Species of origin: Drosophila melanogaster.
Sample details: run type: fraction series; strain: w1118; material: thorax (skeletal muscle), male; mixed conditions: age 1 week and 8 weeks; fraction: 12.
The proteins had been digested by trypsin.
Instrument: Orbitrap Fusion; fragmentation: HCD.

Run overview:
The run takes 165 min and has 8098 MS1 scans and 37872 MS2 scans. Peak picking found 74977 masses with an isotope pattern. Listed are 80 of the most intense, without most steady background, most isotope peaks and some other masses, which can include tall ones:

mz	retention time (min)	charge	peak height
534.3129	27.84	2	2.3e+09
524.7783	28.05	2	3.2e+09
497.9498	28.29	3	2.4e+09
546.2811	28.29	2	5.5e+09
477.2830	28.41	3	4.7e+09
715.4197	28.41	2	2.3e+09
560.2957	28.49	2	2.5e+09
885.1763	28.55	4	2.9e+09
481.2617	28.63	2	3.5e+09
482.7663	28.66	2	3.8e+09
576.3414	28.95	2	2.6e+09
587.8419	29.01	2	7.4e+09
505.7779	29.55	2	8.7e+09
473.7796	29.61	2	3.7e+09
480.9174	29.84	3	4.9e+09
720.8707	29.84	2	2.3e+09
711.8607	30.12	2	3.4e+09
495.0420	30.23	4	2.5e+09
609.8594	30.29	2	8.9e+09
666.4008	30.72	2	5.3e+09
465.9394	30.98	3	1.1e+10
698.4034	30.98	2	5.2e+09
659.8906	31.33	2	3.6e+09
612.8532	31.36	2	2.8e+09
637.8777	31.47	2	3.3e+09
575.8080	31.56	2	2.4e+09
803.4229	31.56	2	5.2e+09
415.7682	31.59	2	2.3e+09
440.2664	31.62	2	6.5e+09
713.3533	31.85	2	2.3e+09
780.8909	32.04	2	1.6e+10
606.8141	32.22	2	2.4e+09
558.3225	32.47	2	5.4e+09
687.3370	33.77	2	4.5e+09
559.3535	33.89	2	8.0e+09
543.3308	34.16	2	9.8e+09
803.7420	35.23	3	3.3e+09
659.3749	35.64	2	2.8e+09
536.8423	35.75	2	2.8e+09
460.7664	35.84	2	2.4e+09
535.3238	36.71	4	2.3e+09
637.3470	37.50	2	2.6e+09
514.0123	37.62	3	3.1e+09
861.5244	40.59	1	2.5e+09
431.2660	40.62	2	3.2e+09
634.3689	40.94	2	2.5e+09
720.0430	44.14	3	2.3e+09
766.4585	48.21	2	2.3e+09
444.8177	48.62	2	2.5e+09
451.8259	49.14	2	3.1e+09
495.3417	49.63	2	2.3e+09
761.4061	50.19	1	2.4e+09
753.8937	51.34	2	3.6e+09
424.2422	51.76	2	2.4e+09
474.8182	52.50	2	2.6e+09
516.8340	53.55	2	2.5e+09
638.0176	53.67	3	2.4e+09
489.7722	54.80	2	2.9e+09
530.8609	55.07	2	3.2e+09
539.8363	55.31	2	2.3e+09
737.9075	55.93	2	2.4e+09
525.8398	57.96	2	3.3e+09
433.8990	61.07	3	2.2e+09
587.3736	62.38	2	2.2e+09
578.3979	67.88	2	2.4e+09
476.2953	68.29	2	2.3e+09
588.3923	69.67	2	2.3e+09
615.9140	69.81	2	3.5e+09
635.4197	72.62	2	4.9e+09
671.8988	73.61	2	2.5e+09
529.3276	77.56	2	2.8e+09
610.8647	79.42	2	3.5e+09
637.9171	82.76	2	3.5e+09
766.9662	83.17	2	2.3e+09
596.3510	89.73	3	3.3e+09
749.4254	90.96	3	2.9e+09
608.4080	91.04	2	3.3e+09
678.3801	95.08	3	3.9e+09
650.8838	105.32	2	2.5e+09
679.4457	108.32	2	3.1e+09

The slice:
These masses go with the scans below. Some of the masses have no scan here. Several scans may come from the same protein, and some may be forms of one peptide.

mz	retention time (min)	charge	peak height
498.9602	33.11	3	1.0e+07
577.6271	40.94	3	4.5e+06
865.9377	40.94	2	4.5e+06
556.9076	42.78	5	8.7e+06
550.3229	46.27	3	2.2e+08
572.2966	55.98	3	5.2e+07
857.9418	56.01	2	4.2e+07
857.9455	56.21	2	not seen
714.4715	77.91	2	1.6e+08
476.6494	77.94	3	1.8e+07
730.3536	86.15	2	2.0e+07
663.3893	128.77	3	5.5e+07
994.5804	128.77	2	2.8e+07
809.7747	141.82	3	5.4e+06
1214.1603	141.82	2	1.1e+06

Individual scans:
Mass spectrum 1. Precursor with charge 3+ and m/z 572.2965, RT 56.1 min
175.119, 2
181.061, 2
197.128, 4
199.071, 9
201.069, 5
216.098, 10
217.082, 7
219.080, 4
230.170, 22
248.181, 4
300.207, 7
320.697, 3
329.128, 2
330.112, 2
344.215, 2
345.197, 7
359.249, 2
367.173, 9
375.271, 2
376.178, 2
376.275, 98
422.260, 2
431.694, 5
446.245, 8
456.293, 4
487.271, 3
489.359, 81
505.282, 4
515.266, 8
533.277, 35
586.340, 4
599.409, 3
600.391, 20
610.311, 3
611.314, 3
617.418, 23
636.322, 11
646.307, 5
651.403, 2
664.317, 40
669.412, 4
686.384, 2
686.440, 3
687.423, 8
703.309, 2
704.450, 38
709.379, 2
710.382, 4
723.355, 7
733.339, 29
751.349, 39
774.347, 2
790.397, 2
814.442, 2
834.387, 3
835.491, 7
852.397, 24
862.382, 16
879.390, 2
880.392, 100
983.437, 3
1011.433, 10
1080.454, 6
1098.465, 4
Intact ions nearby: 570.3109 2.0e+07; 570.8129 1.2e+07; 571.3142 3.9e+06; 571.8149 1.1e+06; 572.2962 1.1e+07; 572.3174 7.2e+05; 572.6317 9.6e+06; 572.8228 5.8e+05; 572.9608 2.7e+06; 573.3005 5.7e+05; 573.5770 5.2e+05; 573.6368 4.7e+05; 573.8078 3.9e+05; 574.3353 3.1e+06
Proposed peptides: {"[+229.1629]-DTSMSEMSQLK[+229.1629]": 0.99}
From: Dynamin associated protein 160, isoform D (Dap160, M9ND00)
Explained peaks: y1 (376.275), y2 (489.359), y3 (617.418), y4 (704.450), y5 (835.491), b1 (345.197), b2 (446.245), b3 (533.277), b4 (664.317), b5 (751.349), b6 (880.392), b7 (1011.433), b8 (1098.465), y1-NH3 (359.249), y3-H2O (599.409), y3-NH3 (600.391), y4-H2O (686.440), y4-NH3 (687.423), y4-NH3++ (344.215), b3-H2O (515.266), b4-H2O (646.307), b5-H2O (733.339), b6-H2O (862.382), b8-H2O (1080.454), a3 (505.282), a4 (636.322), a5 (723.355), a6 (852.397), a7 (983.437), internal SE-H2O (199.071), internal SM-H2O (201.069), internal SQ (216.098), internal SE (217.082), internal SM (219.080), intact tag (230.170)

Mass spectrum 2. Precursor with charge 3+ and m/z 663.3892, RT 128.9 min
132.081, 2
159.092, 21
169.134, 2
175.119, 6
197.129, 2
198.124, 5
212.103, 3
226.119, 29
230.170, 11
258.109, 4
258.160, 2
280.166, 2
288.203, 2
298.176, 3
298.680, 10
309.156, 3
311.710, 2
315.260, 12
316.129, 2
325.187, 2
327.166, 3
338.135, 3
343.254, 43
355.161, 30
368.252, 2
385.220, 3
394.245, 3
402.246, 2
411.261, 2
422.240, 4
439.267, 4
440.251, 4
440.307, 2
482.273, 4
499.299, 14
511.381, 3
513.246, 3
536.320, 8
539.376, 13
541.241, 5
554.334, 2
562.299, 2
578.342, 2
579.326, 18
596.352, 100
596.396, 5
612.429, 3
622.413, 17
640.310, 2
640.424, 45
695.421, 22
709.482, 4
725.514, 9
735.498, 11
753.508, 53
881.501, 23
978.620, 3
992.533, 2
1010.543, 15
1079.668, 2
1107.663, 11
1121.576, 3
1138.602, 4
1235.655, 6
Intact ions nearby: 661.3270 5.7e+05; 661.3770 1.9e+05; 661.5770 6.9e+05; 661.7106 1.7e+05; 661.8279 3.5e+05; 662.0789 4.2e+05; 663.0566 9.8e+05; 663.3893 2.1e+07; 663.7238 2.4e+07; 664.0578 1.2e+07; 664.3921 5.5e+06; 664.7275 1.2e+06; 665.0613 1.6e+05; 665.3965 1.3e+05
Proposed peptides: {"[+229.1629]-IPVTLPQEWVPPNLR": 0.99}
From: Dynamin associated protein 160, isoform D (Dap160, M9ND00)
Explained peaks: y1 (175.119), y2 (288.203), y3 (402.246), y4 (499.299), y5 (596.352), y5++ (298.680), y6 (695.421), y7 (881.501), y8 (1010.543), y9 (1138.602), y10 (1235.655), b1 (343.254), b2 (440.307), b3 (539.376), b4 (640.424), b5 (753.508), b7 (978.620), b8 (1107.663), y3-NH3 (385.220), y4-NH3 (482.273), y5-NH3 (579.326), y8-H2O (992.533), y9-NH3 (1121.576), b4-H2O (622.413), b5-H2O (735.498), a1 (315.260), a3 (511.381), a4 (612.429), a5 (725.514), a8 (1079.668), internal PV-CO (169.134), internal PV (197.129), internal PQ-CO (198.124), internal PN (212.103), internal PQ (226.119), internal QE (258.109), internal PVT-H2O (280.166), internal PVT (298.176), internal PPN (309.156), internal EW (316.129), internal PNL (325.187), internal PQE (355.161), internal PVTL (411.261), internal PPNL (422.240), internal TLPQ (440.251), internal PQEW (541.241), internal PQEWV (640.310), immonium W (159.092), intact tag (230.170)

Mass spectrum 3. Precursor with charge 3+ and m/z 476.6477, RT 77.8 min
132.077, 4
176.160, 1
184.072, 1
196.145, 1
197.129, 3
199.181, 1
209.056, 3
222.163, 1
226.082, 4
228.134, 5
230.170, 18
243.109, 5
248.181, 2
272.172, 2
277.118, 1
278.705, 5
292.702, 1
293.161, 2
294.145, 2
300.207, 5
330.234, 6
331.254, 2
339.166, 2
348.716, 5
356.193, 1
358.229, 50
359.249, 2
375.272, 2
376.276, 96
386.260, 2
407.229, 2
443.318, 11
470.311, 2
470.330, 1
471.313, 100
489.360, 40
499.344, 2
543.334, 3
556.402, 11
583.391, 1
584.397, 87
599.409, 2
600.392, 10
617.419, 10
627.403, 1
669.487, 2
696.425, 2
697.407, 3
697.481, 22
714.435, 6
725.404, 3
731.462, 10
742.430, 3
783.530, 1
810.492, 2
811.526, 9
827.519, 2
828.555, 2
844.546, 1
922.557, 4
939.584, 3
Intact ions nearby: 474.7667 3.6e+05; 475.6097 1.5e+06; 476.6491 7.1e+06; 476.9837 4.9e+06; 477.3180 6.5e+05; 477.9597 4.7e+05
Proposed peptides: {"[+229.1629]-QLIINQIK[+229.1629]": 0.99}
From: Dynamin associated protein 160, isoform D (Dap160, M9ND00)
Explained peaks: y1 (376.276), y2 (489.360), y3 (617.419), y4 (731.462), y5 (844.546), b1 (358.229), b2 (471.313), b3 (584.397), b4 (697.481), b5 (811.526), b6 (939.584), y1-NH3 (359.249), y3-H2O (599.409), y3-NH3 (600.392), y4-NH3 (714.435), y5-NH3 (827.519), b6-NH3 (922.557), a1 (330.234), a2 (443.318), a3 (556.402), a4 (669.487), a5 (783.530), internal IN (228.134), internal NQ (243.109), internal INQ (356.193), intact tag (230.170)

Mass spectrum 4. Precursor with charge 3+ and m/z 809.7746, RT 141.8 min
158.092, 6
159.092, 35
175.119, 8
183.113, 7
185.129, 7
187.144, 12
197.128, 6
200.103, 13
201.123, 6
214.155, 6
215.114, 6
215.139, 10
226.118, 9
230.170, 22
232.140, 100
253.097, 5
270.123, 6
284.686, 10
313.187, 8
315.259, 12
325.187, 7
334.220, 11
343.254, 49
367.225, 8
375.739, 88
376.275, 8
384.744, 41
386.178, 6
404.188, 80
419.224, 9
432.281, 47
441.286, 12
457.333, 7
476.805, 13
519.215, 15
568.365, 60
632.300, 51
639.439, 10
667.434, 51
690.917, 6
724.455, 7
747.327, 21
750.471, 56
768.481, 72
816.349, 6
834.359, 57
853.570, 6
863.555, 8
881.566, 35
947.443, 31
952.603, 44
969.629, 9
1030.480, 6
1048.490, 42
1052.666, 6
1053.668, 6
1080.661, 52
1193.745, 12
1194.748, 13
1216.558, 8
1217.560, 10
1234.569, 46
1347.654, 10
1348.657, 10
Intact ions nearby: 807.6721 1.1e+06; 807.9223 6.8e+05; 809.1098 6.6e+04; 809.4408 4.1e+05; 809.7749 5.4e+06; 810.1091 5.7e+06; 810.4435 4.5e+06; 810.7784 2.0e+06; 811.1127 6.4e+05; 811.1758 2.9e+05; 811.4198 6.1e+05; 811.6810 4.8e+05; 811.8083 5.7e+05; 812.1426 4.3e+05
Proposed peptides: {"[+229.1629]-LPQVTLAQIWTLSDIDGDGR": 0.99}
From: Dynamin associated protein 160, isoform D (Dap160, M9ND00)
Explained peaks: y1 (175.119), y2 (232.140), y4 (404.188), y5 (519.215), y6 (632.300), y7 (747.327), y8 (834.359), y9 (947.443), y10 (1048.490), y11 (1234.569), y12 (1347.654), b1 (343.254), b3 (568.365), b4 (667.434), b5 (768.481), b6 (881.566), b7 (952.603), b8 (1080.661), b9 (1193.745), y1-NH3 (158.092), y2-NH3 (215.114), y4-H2O (386.178), y8-H2O (816.349), y10-H2O (1030.480), y11-H2O (1216.558), b5-H2O (750.471), b6-H2O (863.555), a1 (315.259), a4 (639.439), a6 (853.570), a8 (1052.666), internal VT-H2O (183.113), internal LA (185.129), internal TL-CO (187.144), internal TL-H2O (197.128), internal AQ (200.103), internal VT (201.123), internal TL (215.139), internal PQ (226.118), internal LAQ (313.187), internal PQV (325.187), immonium W (159.092), intact tag (230.170), a8 iso1 (1053.668), b9 iso1 (1194.748), y11-H2O iso1 (1217.560), y12 iso1 (1348.657)

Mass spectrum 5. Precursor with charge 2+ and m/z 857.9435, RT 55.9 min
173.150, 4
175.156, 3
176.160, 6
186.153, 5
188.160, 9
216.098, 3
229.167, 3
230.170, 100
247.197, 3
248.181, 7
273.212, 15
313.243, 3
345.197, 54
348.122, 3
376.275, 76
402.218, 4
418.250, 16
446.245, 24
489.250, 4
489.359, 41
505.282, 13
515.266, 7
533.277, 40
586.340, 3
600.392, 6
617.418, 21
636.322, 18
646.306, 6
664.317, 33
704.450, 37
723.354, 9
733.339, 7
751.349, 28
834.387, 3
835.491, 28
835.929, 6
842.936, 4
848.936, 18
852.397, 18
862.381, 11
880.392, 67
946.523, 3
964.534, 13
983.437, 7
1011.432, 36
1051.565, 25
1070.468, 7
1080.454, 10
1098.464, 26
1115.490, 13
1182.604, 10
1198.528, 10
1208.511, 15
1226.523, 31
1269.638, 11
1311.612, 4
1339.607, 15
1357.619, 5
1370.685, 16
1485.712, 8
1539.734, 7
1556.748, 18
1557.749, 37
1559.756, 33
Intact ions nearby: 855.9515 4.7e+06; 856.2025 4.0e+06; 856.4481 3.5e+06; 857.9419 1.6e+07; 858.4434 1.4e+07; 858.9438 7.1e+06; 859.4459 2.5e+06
Same neutral mass as scan 1, at another charge and at about the same time. Shared peaks include that scan's b6, b7, b8, y1, y2, y3, y4 and y5.
Proposed peptides: {"[+229.1629]-DTSMSEMSQLK[+229.1629]": 0.99}
From: Dynamin associated protein 160, isoform D (Dap160, M9ND00)
Explained peaks: y1 (376.275), y2 (489.359), y3 (617.418), y4 (704.450), y5 (835.491), y5++ (418.250), y6 (964.534), y7 (1051.565), y8 (1182.604), y9 (1269.638), y10 (1370.685), b1 (345.197), b2 (446.245), b3 (533.277), b4 (664.317), b5 (751.349), b6 (880.392), b7 (1011.432), b8 (1098.464), b9 (1226.523), b10 (1339.607), y3-NH3 (600.392), y6-H2O (946.523), b3-H2O (515.266), b4-H2O (646.306), b5-H2O (733.339), b6-H2O (862.381), b8-H2O (1080.454), b9-H2O (1208.511), a3 (505.282), a4 (636.322), a5 (723.354), a6 (852.397), a7 (983.437), a8 (1070.468), a9 (1198.528), a10 (1311.612), precursor-H2O++ (848.936), internal SQ (216.098), internal MSE (348.122), intact tag (230.170)

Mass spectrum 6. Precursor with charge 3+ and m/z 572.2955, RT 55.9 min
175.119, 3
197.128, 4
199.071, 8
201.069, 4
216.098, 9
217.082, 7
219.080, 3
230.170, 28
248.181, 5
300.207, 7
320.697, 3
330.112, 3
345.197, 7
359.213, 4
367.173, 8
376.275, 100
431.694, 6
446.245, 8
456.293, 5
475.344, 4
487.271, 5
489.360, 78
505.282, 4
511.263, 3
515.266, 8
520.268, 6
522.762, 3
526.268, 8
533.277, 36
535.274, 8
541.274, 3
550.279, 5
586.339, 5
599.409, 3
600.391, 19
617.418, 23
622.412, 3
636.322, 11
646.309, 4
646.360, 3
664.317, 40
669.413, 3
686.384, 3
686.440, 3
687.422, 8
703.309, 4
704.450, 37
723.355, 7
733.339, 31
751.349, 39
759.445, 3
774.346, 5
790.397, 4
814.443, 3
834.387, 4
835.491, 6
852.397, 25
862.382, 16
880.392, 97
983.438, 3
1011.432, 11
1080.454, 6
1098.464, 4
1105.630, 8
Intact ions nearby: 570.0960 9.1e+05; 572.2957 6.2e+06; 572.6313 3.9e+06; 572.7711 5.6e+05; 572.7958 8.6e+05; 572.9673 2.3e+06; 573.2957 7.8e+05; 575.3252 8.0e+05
Same precursor as scan 1 and at about the same time. Recurring here: that scan's b6, b7, b8, y1, y2, y3, y4 and y5.
Proposed peptides: {"[+229.1629]-DTSMSEMSQLK[+229.1629]": 0.99}
From: Dynamin associated protein 160, isoform D (Dap160, M9ND00)
Explained peaks: y1 (376.275), y2 (489.360), y3 (617.418), y4 (704.450), y5 (835.491), b1 (345.197), b2 (446.245), b3 (533.277), b4 (664.317), b5 (751.349), b6 (880.392), b7 (1011.432), b8 (1098.464), y3-H2O (599.409), y3-NH3 (600.391), y4-H2O (686.440), y4-NH3 (687.422), b3-H2O (515.266), b4-H2O (646.309), b5-H2O (733.339), b6-H2O (862.382), b8-H2O (1080.454), a3 (505.282), a4 (636.322), a5 (723.355), a6 (852.397), a7 (983.438), internal SE-H2O (199.071), internal SM-H2O (201.069), internal SQ (216.098), internal SE (217.082), internal SM (219.080), intact tag (230.170)

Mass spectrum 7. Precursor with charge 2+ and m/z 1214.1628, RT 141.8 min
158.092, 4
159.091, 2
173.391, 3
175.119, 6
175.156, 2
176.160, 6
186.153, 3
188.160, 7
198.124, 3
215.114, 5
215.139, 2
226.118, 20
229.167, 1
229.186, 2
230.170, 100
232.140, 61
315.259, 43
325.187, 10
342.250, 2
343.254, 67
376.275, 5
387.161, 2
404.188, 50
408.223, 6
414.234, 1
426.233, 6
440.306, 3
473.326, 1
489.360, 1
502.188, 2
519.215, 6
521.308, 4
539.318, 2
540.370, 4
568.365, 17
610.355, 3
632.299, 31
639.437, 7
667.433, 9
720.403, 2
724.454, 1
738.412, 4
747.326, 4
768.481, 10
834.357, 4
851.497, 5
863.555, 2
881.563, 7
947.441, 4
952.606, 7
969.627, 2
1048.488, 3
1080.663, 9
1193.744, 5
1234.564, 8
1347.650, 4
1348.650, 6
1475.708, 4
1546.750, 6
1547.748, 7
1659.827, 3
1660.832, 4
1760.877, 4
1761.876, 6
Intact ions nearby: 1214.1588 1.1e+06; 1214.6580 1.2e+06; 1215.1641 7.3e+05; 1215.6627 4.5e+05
The same neutral mass as scan 4, at another charge and at about the same time. Shared peaks include scan 4's y5, y6, y7, y8, y9, y10, y11 and y12.
Proposed peptides: {"[+229.1629]-LPQVTLAQIWTLSDIDGDGR": 0.99}
From: Dynamin associated protein 160, isoform D (Dap160, M9ND00)
Explained peaks: y1 (175.119), y2 (232.140), y4 (404.188), y5 (519.215), y6 (632.299), y7 (747.326), y8 (834.357), y9 (947.441), y10 (1048.488), y11 (1234.564), y12 (1347.650), y13 (1475.708), y14 (1546.750), y15 (1659.827), y16 (1760.877), b1 (343.254), b2 (440.306), b3 (568.365), b4 (667.433), b5 (768.481), b6 (881.563), b7 (952.606), b8 (1080.663), b9 (1193.744), y1-NH3 (158.092), y2-NH3 (215.114), y4-NH3 (387.161), y5-NH3 (502.188), b6-H2O (863.555), a1 (315.259), a3 (540.370), a4 (639.437), internal PQ-CO (198.124), internal TL (215.139), internal PQ (226.118), internal PQV (325.187), internal TLAQ (414.234), internal PQVT (426.233), internal PQVTL (539.318), internal PQVTLA (610.355), immonium W (159.091), intact tag (230.170), y12 iso1 (1348.650), y14 iso1 (1547.748), y15 iso1 (1660.832), y16 iso1 (1761.876)

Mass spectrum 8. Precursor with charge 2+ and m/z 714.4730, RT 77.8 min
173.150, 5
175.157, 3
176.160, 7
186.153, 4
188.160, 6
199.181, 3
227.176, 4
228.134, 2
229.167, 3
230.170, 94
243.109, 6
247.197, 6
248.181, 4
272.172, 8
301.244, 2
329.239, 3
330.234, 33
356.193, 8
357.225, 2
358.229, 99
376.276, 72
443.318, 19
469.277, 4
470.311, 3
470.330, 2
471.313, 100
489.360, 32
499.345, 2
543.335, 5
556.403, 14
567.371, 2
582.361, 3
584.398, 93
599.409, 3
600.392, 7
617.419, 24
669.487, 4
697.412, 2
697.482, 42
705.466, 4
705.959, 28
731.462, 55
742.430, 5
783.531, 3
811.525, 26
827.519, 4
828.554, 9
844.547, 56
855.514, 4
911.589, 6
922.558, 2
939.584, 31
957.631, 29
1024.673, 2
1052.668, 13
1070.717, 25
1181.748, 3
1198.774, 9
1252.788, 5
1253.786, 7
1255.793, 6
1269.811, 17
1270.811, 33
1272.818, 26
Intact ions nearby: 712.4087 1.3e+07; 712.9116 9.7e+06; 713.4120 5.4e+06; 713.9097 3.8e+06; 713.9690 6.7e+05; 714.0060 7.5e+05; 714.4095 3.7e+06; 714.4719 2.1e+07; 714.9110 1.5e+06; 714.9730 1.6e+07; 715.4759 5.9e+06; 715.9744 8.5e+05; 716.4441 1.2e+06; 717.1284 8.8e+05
The same neutral mass as scan 3, in a different charge state and at about the same time. Recurring here: that scan's b4, b5, b6, y1, y2, y3, y4 and y5.
Proposed peptides: {"[+229.1629]-QLIINQIK[+229.1629]": 0.99}
From: Dynamin associated protein 160, isoform D (Dap160, M9ND00)
Explained peaks: y1 (376.276), y2 (489.360), y3 (617.419), y4 (731.462), y5 (844.547), y6 (957.631), y7 (1070.717), b1 (358.229), b2 (471.313), b3 (584.398), b4 (697.482), b5 (811.525), b6 (939.584), b7 (1052.668), y3-H2O (599.409), y3-NH3 (600.392), y5-NH3 (827.519), b3-NH3 (567.371), b6-NH3 (922.558), a1 (330.234), a2 (443.318), a3 (556.403), a4 (669.487), a5 (783.531), a6 (911.589), a7 (1024.673), precursor-H2O++ (705.466), precursor-NH3++ (705.959), internal LI-CO (199.181), internal LI (227.176), internal IN (228.134), internal NQ (243.109), internal INQ (356.193), internal IINQ (469.277), intact tag (230.170)

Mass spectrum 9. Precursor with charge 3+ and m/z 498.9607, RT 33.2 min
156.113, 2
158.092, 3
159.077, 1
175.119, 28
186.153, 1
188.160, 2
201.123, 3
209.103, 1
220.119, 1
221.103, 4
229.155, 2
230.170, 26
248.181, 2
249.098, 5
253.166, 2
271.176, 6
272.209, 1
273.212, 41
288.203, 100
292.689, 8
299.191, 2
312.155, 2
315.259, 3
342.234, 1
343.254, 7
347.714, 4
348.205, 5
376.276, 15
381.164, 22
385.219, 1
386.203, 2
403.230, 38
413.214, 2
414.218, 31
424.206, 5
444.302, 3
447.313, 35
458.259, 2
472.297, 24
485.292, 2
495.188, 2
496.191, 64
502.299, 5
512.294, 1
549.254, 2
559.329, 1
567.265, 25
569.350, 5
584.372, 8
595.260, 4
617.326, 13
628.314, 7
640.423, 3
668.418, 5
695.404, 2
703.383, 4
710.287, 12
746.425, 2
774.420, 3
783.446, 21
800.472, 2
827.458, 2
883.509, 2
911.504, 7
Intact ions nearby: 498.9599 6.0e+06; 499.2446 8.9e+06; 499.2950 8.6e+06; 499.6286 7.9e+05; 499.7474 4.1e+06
Proposed peptides: {"[+229.1629]-IEPVDQHAK[+229.1629]": 0.99}
From: Ubiquinone biosynthesis O-methyltransferase, mitochondrial (Coq3, Q9VIF3)
Explained peaks: y1 (376.276), y2 (447.313), y3 (584.372), y3++ (292.689), y5 (827.458), y7++ (512.294), b1 (343.254), b2 (472.297), b3 (569.350), b4 (668.418), b5 (783.446), b6 (911.504), y4-NH3 (695.404), y4-NH3++ (348.205), a1 (315.259), a2 (444.302), a4 (640.423), a6 (883.509), internal PVD (312.155), intact tag (230.170)

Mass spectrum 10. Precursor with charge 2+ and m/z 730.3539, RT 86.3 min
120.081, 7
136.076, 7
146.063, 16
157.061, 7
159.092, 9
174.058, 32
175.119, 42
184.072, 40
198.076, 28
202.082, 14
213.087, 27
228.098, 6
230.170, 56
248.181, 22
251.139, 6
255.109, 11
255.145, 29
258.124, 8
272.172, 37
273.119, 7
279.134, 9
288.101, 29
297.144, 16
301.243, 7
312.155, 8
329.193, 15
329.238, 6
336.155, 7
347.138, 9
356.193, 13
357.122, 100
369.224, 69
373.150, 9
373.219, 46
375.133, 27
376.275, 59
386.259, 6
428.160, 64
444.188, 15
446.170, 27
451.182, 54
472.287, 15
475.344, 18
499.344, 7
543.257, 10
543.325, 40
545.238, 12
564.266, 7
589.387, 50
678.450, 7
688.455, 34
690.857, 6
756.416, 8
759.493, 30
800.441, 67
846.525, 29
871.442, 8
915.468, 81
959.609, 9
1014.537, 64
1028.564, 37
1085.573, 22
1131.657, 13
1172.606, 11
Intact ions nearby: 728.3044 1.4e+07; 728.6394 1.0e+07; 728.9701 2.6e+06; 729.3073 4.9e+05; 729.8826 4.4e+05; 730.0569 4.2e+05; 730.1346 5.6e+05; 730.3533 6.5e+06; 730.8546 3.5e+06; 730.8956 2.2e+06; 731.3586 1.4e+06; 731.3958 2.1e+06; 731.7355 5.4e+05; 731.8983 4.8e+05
Proposed peptides: {"[+42.0106]-MNSAVDAWAVTPR": 0.99}
From: Dynamin associated protein 160, isoform D (Dap160, M9ND00)
Explained peaks: y1 (175.119), y2 (272.172), y3 (373.219), y4 (472.287), y5 (543.325), y7 (800.441), y8 (915.468), y9 (1014.537), y10 (1085.573), y11 (1172.606), b1 (174.058), b2 (288.101), b3 (375.133), b4 (446.170), b5 (545.238), y2-NH3 (255.145), y3-NH3 (356.193), b3-H2O (357.122), b4-H2O (428.160), a1 (146.063), a3 (347.138), internal NS-H2O (184.072), internal NS (202.082), internal NSA-H2O (255.109), internal AW (258.124), internal NSA (273.119), internal DAW (373.150), internal DAWA (444.188), immonium W (159.092)

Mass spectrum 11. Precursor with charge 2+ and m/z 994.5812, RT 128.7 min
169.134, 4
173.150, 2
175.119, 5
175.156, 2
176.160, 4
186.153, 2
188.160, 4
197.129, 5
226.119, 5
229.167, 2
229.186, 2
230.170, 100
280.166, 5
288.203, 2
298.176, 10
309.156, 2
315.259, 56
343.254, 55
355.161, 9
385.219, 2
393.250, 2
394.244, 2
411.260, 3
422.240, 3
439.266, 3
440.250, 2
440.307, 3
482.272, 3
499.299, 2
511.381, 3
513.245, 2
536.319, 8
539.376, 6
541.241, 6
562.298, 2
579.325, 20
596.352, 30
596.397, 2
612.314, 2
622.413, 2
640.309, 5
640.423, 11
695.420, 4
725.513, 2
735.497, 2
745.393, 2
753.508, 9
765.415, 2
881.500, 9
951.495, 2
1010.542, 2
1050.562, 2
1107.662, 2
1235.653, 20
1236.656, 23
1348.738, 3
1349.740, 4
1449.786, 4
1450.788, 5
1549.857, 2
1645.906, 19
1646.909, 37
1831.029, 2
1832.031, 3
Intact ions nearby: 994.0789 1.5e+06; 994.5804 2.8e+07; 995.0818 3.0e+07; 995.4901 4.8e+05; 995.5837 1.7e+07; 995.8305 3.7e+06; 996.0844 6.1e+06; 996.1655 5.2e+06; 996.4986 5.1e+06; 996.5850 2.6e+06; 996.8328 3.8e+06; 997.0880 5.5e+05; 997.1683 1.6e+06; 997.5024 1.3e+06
The same neutral mass as scan 2, in a different charge state and at about the same time. Shared peaks include that scan's y1, y2, y4, y5, y6, y7, y8 and y10.
Proposed peptides: {"[+229.1629]-IPVTLPQEWVPPNLR": 0.99}
From: Dynamin associated protein 160, isoform D (Dap160, M9ND00)
Explained peaks: y1 (175.119), y2 (288.203), y4 (499.299), y5 (596.352), y6 (695.420), y7 (881.500), y8 (1010.542), y10 (1235.653), y11 (1348.738), y12 (1449.786), y14 (1645.906), b1 (343.254), b2 (440.307), b3 (539.376), b4 (640.423), b5 (753.508), b8 (1107.662), y3-NH3 (385.219), y4-NH3 (482.272), y5-NH3 (579.325), b4-H2O (622.413), b5-H2O (735.497), a1 (315.259), a3 (511.381), a5 (725.513), internal PV-CO (169.134), internal PV (197.129), internal PQ (226.119), internal PVT-H2O (280.166), internal PVT (298.176), internal PPN (309.156), internal PQE (355.161), internal PVTL (411.260), internal PPNL (422.240), internal TLPQ (440.250), internal PQEW (541.241), internal PQEWV (640.309), intact tag (230.170), y10 iso1 (1236.656), y11 iso1 (1349.740), y12 iso1 (1450.788), y14 iso1 (1646.909)

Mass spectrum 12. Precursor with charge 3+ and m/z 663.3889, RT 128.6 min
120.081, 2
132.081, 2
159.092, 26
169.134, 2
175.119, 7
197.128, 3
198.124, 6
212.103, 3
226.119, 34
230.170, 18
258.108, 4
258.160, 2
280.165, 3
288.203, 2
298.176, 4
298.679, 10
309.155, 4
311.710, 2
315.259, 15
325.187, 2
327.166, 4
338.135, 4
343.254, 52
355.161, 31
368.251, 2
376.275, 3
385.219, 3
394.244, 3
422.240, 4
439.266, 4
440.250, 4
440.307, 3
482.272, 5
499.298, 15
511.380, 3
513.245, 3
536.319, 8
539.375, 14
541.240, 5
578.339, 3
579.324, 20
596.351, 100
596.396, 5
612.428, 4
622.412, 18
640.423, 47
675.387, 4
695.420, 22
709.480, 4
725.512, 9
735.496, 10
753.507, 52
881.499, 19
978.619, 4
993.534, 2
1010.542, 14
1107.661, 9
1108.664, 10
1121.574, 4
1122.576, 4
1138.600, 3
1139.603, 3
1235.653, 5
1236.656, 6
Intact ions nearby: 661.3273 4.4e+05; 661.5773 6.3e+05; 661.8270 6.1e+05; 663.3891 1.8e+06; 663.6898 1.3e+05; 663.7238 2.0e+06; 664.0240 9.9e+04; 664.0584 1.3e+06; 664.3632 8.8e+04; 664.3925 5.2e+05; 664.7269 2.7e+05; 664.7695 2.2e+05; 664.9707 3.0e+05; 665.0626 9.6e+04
Same precursor as scan 2 and at about the same time. The peaks in common include that scan's y4, y5, y5++, y6, y7, y8, y9 and y10.
Proposed peptides: {"[+229.1629]-IPVTLPQEWVPPNLR": 0.99}
From: Dynamin associated protein 160, isoform D (Dap160, M9ND00)
Explained peaks: y1 (175.119), y2 (288.203), y4 (499.298), y5 (596.351), y5++ (298.679), y6 (695.420), y7 (881.499), y8 (1010.542), y9 (1138.600), y10 (1235.653), b1 (343.254), b2 (440.307), b3 (539.375), b4 (640.423), b5 (753.507), b7 (978.619), b8 (1107.661), y3-NH3 (385.219), y4-NH3 (482.272), y5-NH3 (579.324), y9-NH3 (1121.574), b4-H2O (622.412), b5-H2O (735.496), a1 (315.259), a3 (511.380), a4 (612.428), a5 (725.512), internal PV-CO (169.134), internal PV (197.128), internal PQ-CO (198.124), internal PN (212.103), internal PQ (226.119), internal QE (258.108), internal PVT-H2O (280.165), internal PVT (298.176), internal PPN (309.155), internal PNL (325.187), internal PQE (355.161), internal PPNL (422.240), internal TLPQ (440.250), internal PQEW (541.240), immonium W (159.092), intact tag (230.170), b8 iso1 (1108.664), y9-NH3 iso1 (1122.576), y9 iso1 (1139.603), y10 iso1 (1236.656)

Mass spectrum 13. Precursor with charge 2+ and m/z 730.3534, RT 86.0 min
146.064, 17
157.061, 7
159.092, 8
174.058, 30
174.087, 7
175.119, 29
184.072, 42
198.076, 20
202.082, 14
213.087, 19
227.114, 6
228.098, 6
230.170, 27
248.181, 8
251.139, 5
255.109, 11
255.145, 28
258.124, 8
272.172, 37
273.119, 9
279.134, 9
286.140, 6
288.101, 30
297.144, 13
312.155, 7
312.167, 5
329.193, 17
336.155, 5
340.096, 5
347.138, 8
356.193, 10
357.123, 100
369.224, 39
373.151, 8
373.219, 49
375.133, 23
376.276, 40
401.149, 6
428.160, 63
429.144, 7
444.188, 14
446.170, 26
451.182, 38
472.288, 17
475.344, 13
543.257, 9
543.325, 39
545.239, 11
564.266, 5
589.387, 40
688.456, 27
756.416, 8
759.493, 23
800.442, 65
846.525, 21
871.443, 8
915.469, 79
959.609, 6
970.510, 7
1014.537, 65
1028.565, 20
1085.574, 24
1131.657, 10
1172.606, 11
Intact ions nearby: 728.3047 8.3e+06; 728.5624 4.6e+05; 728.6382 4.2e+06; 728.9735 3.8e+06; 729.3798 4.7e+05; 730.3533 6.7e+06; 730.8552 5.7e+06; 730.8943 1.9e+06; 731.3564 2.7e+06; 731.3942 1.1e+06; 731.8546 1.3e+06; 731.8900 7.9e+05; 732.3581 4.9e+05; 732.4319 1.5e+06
Same precursor as scan 10 and at about the same time. The peaks in common include that scan's y3, y4, y5, y7, y8, y9, y10 and y11.
Proposed peptides: {"[+42.0106]-MNSAVDAWAVTPR": 0.99}
From: Dynamin associated protein 160, isoform D (Dap160, M9ND00)
Explained peaks: y1 (175.119), y2 (272.172), y3 (373.219), y4 (472.288), y5 (543.325), y7 (800.442), y8 (915.469), y9 (1014.537), y10 (1085.574), y11 (1172.606), b1 (174.058), b2 (288.101), b3 (375.133), b4 (446.170), b5 (545.239), y2-NH3 (255.145), y3-NH3 (356.193), b3-H2O (357.123), b4-H2O (428.160), b4-NH3 (429.144), a1 (146.064), a3 (347.138), internal NS-CO (174.087), internal NS-H2O (184.072), internal NS (202.082), internal NSA-H2O (255.109), internal AW (258.124), internal NSA (273.119), internal AVD (286.140), internal DAW (373.151), internal DAWA (444.188), immonium W (159.092)

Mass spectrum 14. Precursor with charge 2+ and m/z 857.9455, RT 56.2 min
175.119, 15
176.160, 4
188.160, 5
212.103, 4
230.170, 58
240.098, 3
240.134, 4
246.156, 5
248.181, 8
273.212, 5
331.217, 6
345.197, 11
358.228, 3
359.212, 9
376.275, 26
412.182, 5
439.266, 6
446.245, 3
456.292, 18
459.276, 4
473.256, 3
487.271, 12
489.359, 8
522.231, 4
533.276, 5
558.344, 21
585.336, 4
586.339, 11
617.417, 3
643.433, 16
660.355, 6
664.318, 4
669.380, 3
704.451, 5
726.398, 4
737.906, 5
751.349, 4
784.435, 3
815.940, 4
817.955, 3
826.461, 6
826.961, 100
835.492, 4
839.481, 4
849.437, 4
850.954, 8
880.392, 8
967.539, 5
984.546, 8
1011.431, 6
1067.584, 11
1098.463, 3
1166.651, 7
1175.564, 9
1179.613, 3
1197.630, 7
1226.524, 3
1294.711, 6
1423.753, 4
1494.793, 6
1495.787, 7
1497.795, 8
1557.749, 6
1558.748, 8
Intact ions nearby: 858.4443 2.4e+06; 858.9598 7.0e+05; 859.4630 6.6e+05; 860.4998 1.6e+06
The same precursor as scan 5 and at about the same time. Shared peaks include that scan's b7, b8, b9, y1, y2, y3, y4 and y5.
Proposed peptides: {"[+229.1629]-DTSMSEMSQLK[+229.1629]": 0.99}
From: Dynamin associated protein 160, isoform D (Dap160, M9ND00)
Explained peaks: y1 (376.275), y2 (489.359), y3 (617.417), y4 (704.451), y5 (835.492), b1 (345.197), b2 (446.245), b3 (533.276), b4 (664.318), b5 (751.349), b6 (880.392), b7 (1011.431), b8 (1098.463), b9 (1226.524), intact tag (230.170)

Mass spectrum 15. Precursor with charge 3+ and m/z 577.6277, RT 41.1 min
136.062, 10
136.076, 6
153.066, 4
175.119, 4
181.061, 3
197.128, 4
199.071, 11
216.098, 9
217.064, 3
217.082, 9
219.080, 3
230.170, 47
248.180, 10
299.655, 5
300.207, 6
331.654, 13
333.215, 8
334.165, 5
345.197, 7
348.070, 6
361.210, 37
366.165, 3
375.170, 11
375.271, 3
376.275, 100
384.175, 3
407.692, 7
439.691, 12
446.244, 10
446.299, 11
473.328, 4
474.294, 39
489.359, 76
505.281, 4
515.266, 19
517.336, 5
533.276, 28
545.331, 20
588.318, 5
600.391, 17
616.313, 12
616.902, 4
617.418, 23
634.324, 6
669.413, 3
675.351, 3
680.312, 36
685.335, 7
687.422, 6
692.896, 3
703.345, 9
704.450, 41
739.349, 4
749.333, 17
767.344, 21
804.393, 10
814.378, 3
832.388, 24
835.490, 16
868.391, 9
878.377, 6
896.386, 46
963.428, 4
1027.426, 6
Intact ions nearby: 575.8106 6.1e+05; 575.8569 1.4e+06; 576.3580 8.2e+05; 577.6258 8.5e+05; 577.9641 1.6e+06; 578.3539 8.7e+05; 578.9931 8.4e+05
Compared with scan 14, the neutral mass is about 15.98 Da heavier. The peaks in common include scan 14's b1, b2, b3, y1, y2, y3, y4 and y5. Moved by the same mass: that scan's b4 to 680.312, b5 to 767.344, b6 to 896.386, b7 to 1027.426.
Proposed peptides: {"[+229.1629]-DTSM[+15.9949]SEMSQLK[+229.1629]": 0.99}
From: Dynamin associated protein 160, isoform D (Dap160, M9ND00)
Explained peaks: y1 (376.275), y2 (489.359), y3 (617.418), y4 (704.450), y5 (835.490), b1 (345.197), b2 (446.244), b3 (533.276), b4 (680.312), b5 (767.344), b6 (896.386), b7 (1027.426), y3-NH3 (600.391), y4-NH3 (687.422), y10-NH3++ (685.335), b3-H2O (515.266), b4-CH4SO (616.313), b5-CH4SO (703.345), b5-H2O (749.333), b6-CH4SO (832.388), b6-H2O (878.377), b7-CH4SO (963.428), a3 (505.281), a5 (739.349), a6 (868.391), internal SE-H2O (199.071), internal SQ (216.098), internal SE (217.082), internal MS (219.080), intact tag (230.170)

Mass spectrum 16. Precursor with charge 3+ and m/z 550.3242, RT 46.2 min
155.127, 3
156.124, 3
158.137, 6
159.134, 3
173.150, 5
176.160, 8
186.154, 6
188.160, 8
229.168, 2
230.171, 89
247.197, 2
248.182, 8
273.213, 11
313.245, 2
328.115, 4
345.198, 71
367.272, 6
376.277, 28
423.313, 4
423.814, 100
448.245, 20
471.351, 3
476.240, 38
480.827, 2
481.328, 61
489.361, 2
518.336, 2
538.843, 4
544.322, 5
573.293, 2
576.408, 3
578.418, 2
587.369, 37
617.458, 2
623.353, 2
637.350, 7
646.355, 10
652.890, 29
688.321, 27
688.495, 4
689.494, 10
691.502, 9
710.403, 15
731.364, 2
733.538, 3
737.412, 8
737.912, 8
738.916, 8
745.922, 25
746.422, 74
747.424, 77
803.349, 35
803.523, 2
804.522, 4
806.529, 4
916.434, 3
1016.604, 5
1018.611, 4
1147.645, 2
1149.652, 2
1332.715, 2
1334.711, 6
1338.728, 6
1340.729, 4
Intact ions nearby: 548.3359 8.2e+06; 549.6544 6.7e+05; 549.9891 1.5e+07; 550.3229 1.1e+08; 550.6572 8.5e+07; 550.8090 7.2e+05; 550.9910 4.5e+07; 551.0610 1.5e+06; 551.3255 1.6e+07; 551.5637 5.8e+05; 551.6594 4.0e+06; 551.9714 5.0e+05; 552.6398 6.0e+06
Proposed peptides: {"[+229.1629]-DMPDDLK[+229.1629]K[+229.1629]": 0.99}
From: Sodium/potassium-transporting ATPase subunit beta-1 (nrv1, Q24046)
Explained peaks: y1 (376.277), y2 (733.538), y2++ (367.272), y3++ (423.814), y4++ (481.328), y5++ (538.843), y6++ (587.369), y7++ (652.890), b1 (345.198), b2 (476.240), b3 (573.293), b4 (688.321), b5 (803.349), b6 (916.434), b7++ (637.350), a2 (448.245), precursor-H2O+++ (544.322), internal PDD (328.115), internal LK[+229.1629] (471.351), intact tag (230.171)

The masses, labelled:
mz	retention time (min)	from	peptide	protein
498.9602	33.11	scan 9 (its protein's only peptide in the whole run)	[+229.1629]-IEPVDQHAK[+229.1629]	Coq3 (rests on one peptide)
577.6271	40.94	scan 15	[+229.1629]-DTSM[+15.9949]SEMSQLK[+229.1629]	Dap160
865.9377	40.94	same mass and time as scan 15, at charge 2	[+229.1629]-DTSM[+15.9949]SEMSQLK[+229.1629]	Dap160
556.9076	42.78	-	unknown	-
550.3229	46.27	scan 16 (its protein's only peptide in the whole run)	[+229.1629]-DMPDDLK[+229.1629]K[+229.1629]	nrv1 (rests on one peptide)
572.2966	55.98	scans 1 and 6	[+229.1629]-DTSMSEMSQLK[+229.1629]	Dap160
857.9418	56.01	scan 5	[+229.1629]-DTSMSEMSQLK[+229.1629]	Dap160
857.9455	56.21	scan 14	[+229.1629]-DTSMSEMSQLK[+229.1629]	Dap160
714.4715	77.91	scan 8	[+229.1629]-QLIINQIK[+229.1629]	Dap160
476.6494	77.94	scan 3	[+229.1629]-QLIINQIK[+229.1629]	Dap160
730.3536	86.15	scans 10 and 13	[+42.0106]-MNSAVDAWAVTPR	Dap160
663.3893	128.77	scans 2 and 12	[+229.1629]-IPVTLPQEWVPPNLR	Dap160
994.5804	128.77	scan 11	[+229.1629]-IPVTLPQEWVPPNLR	Dap160
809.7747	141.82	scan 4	[+229.1629]-LPQVTLAQIWTLSDIDGDGR	Dap160
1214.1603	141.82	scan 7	[+229.1629]-LPQVTLAQIWTLSDIDGDGR	Dap160

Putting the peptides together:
- Scans 1, 2, 3, 4, 5, 6, 7, 8, 10, 11, 12, 13, 14 and 15: 5 peptides of Dynamin associated protein 160, isoform D (Dap160, M9ND00). These scans cover residues 1-13, 224-243, 265-279, 493-503 and 552-559 of its 1190 residues.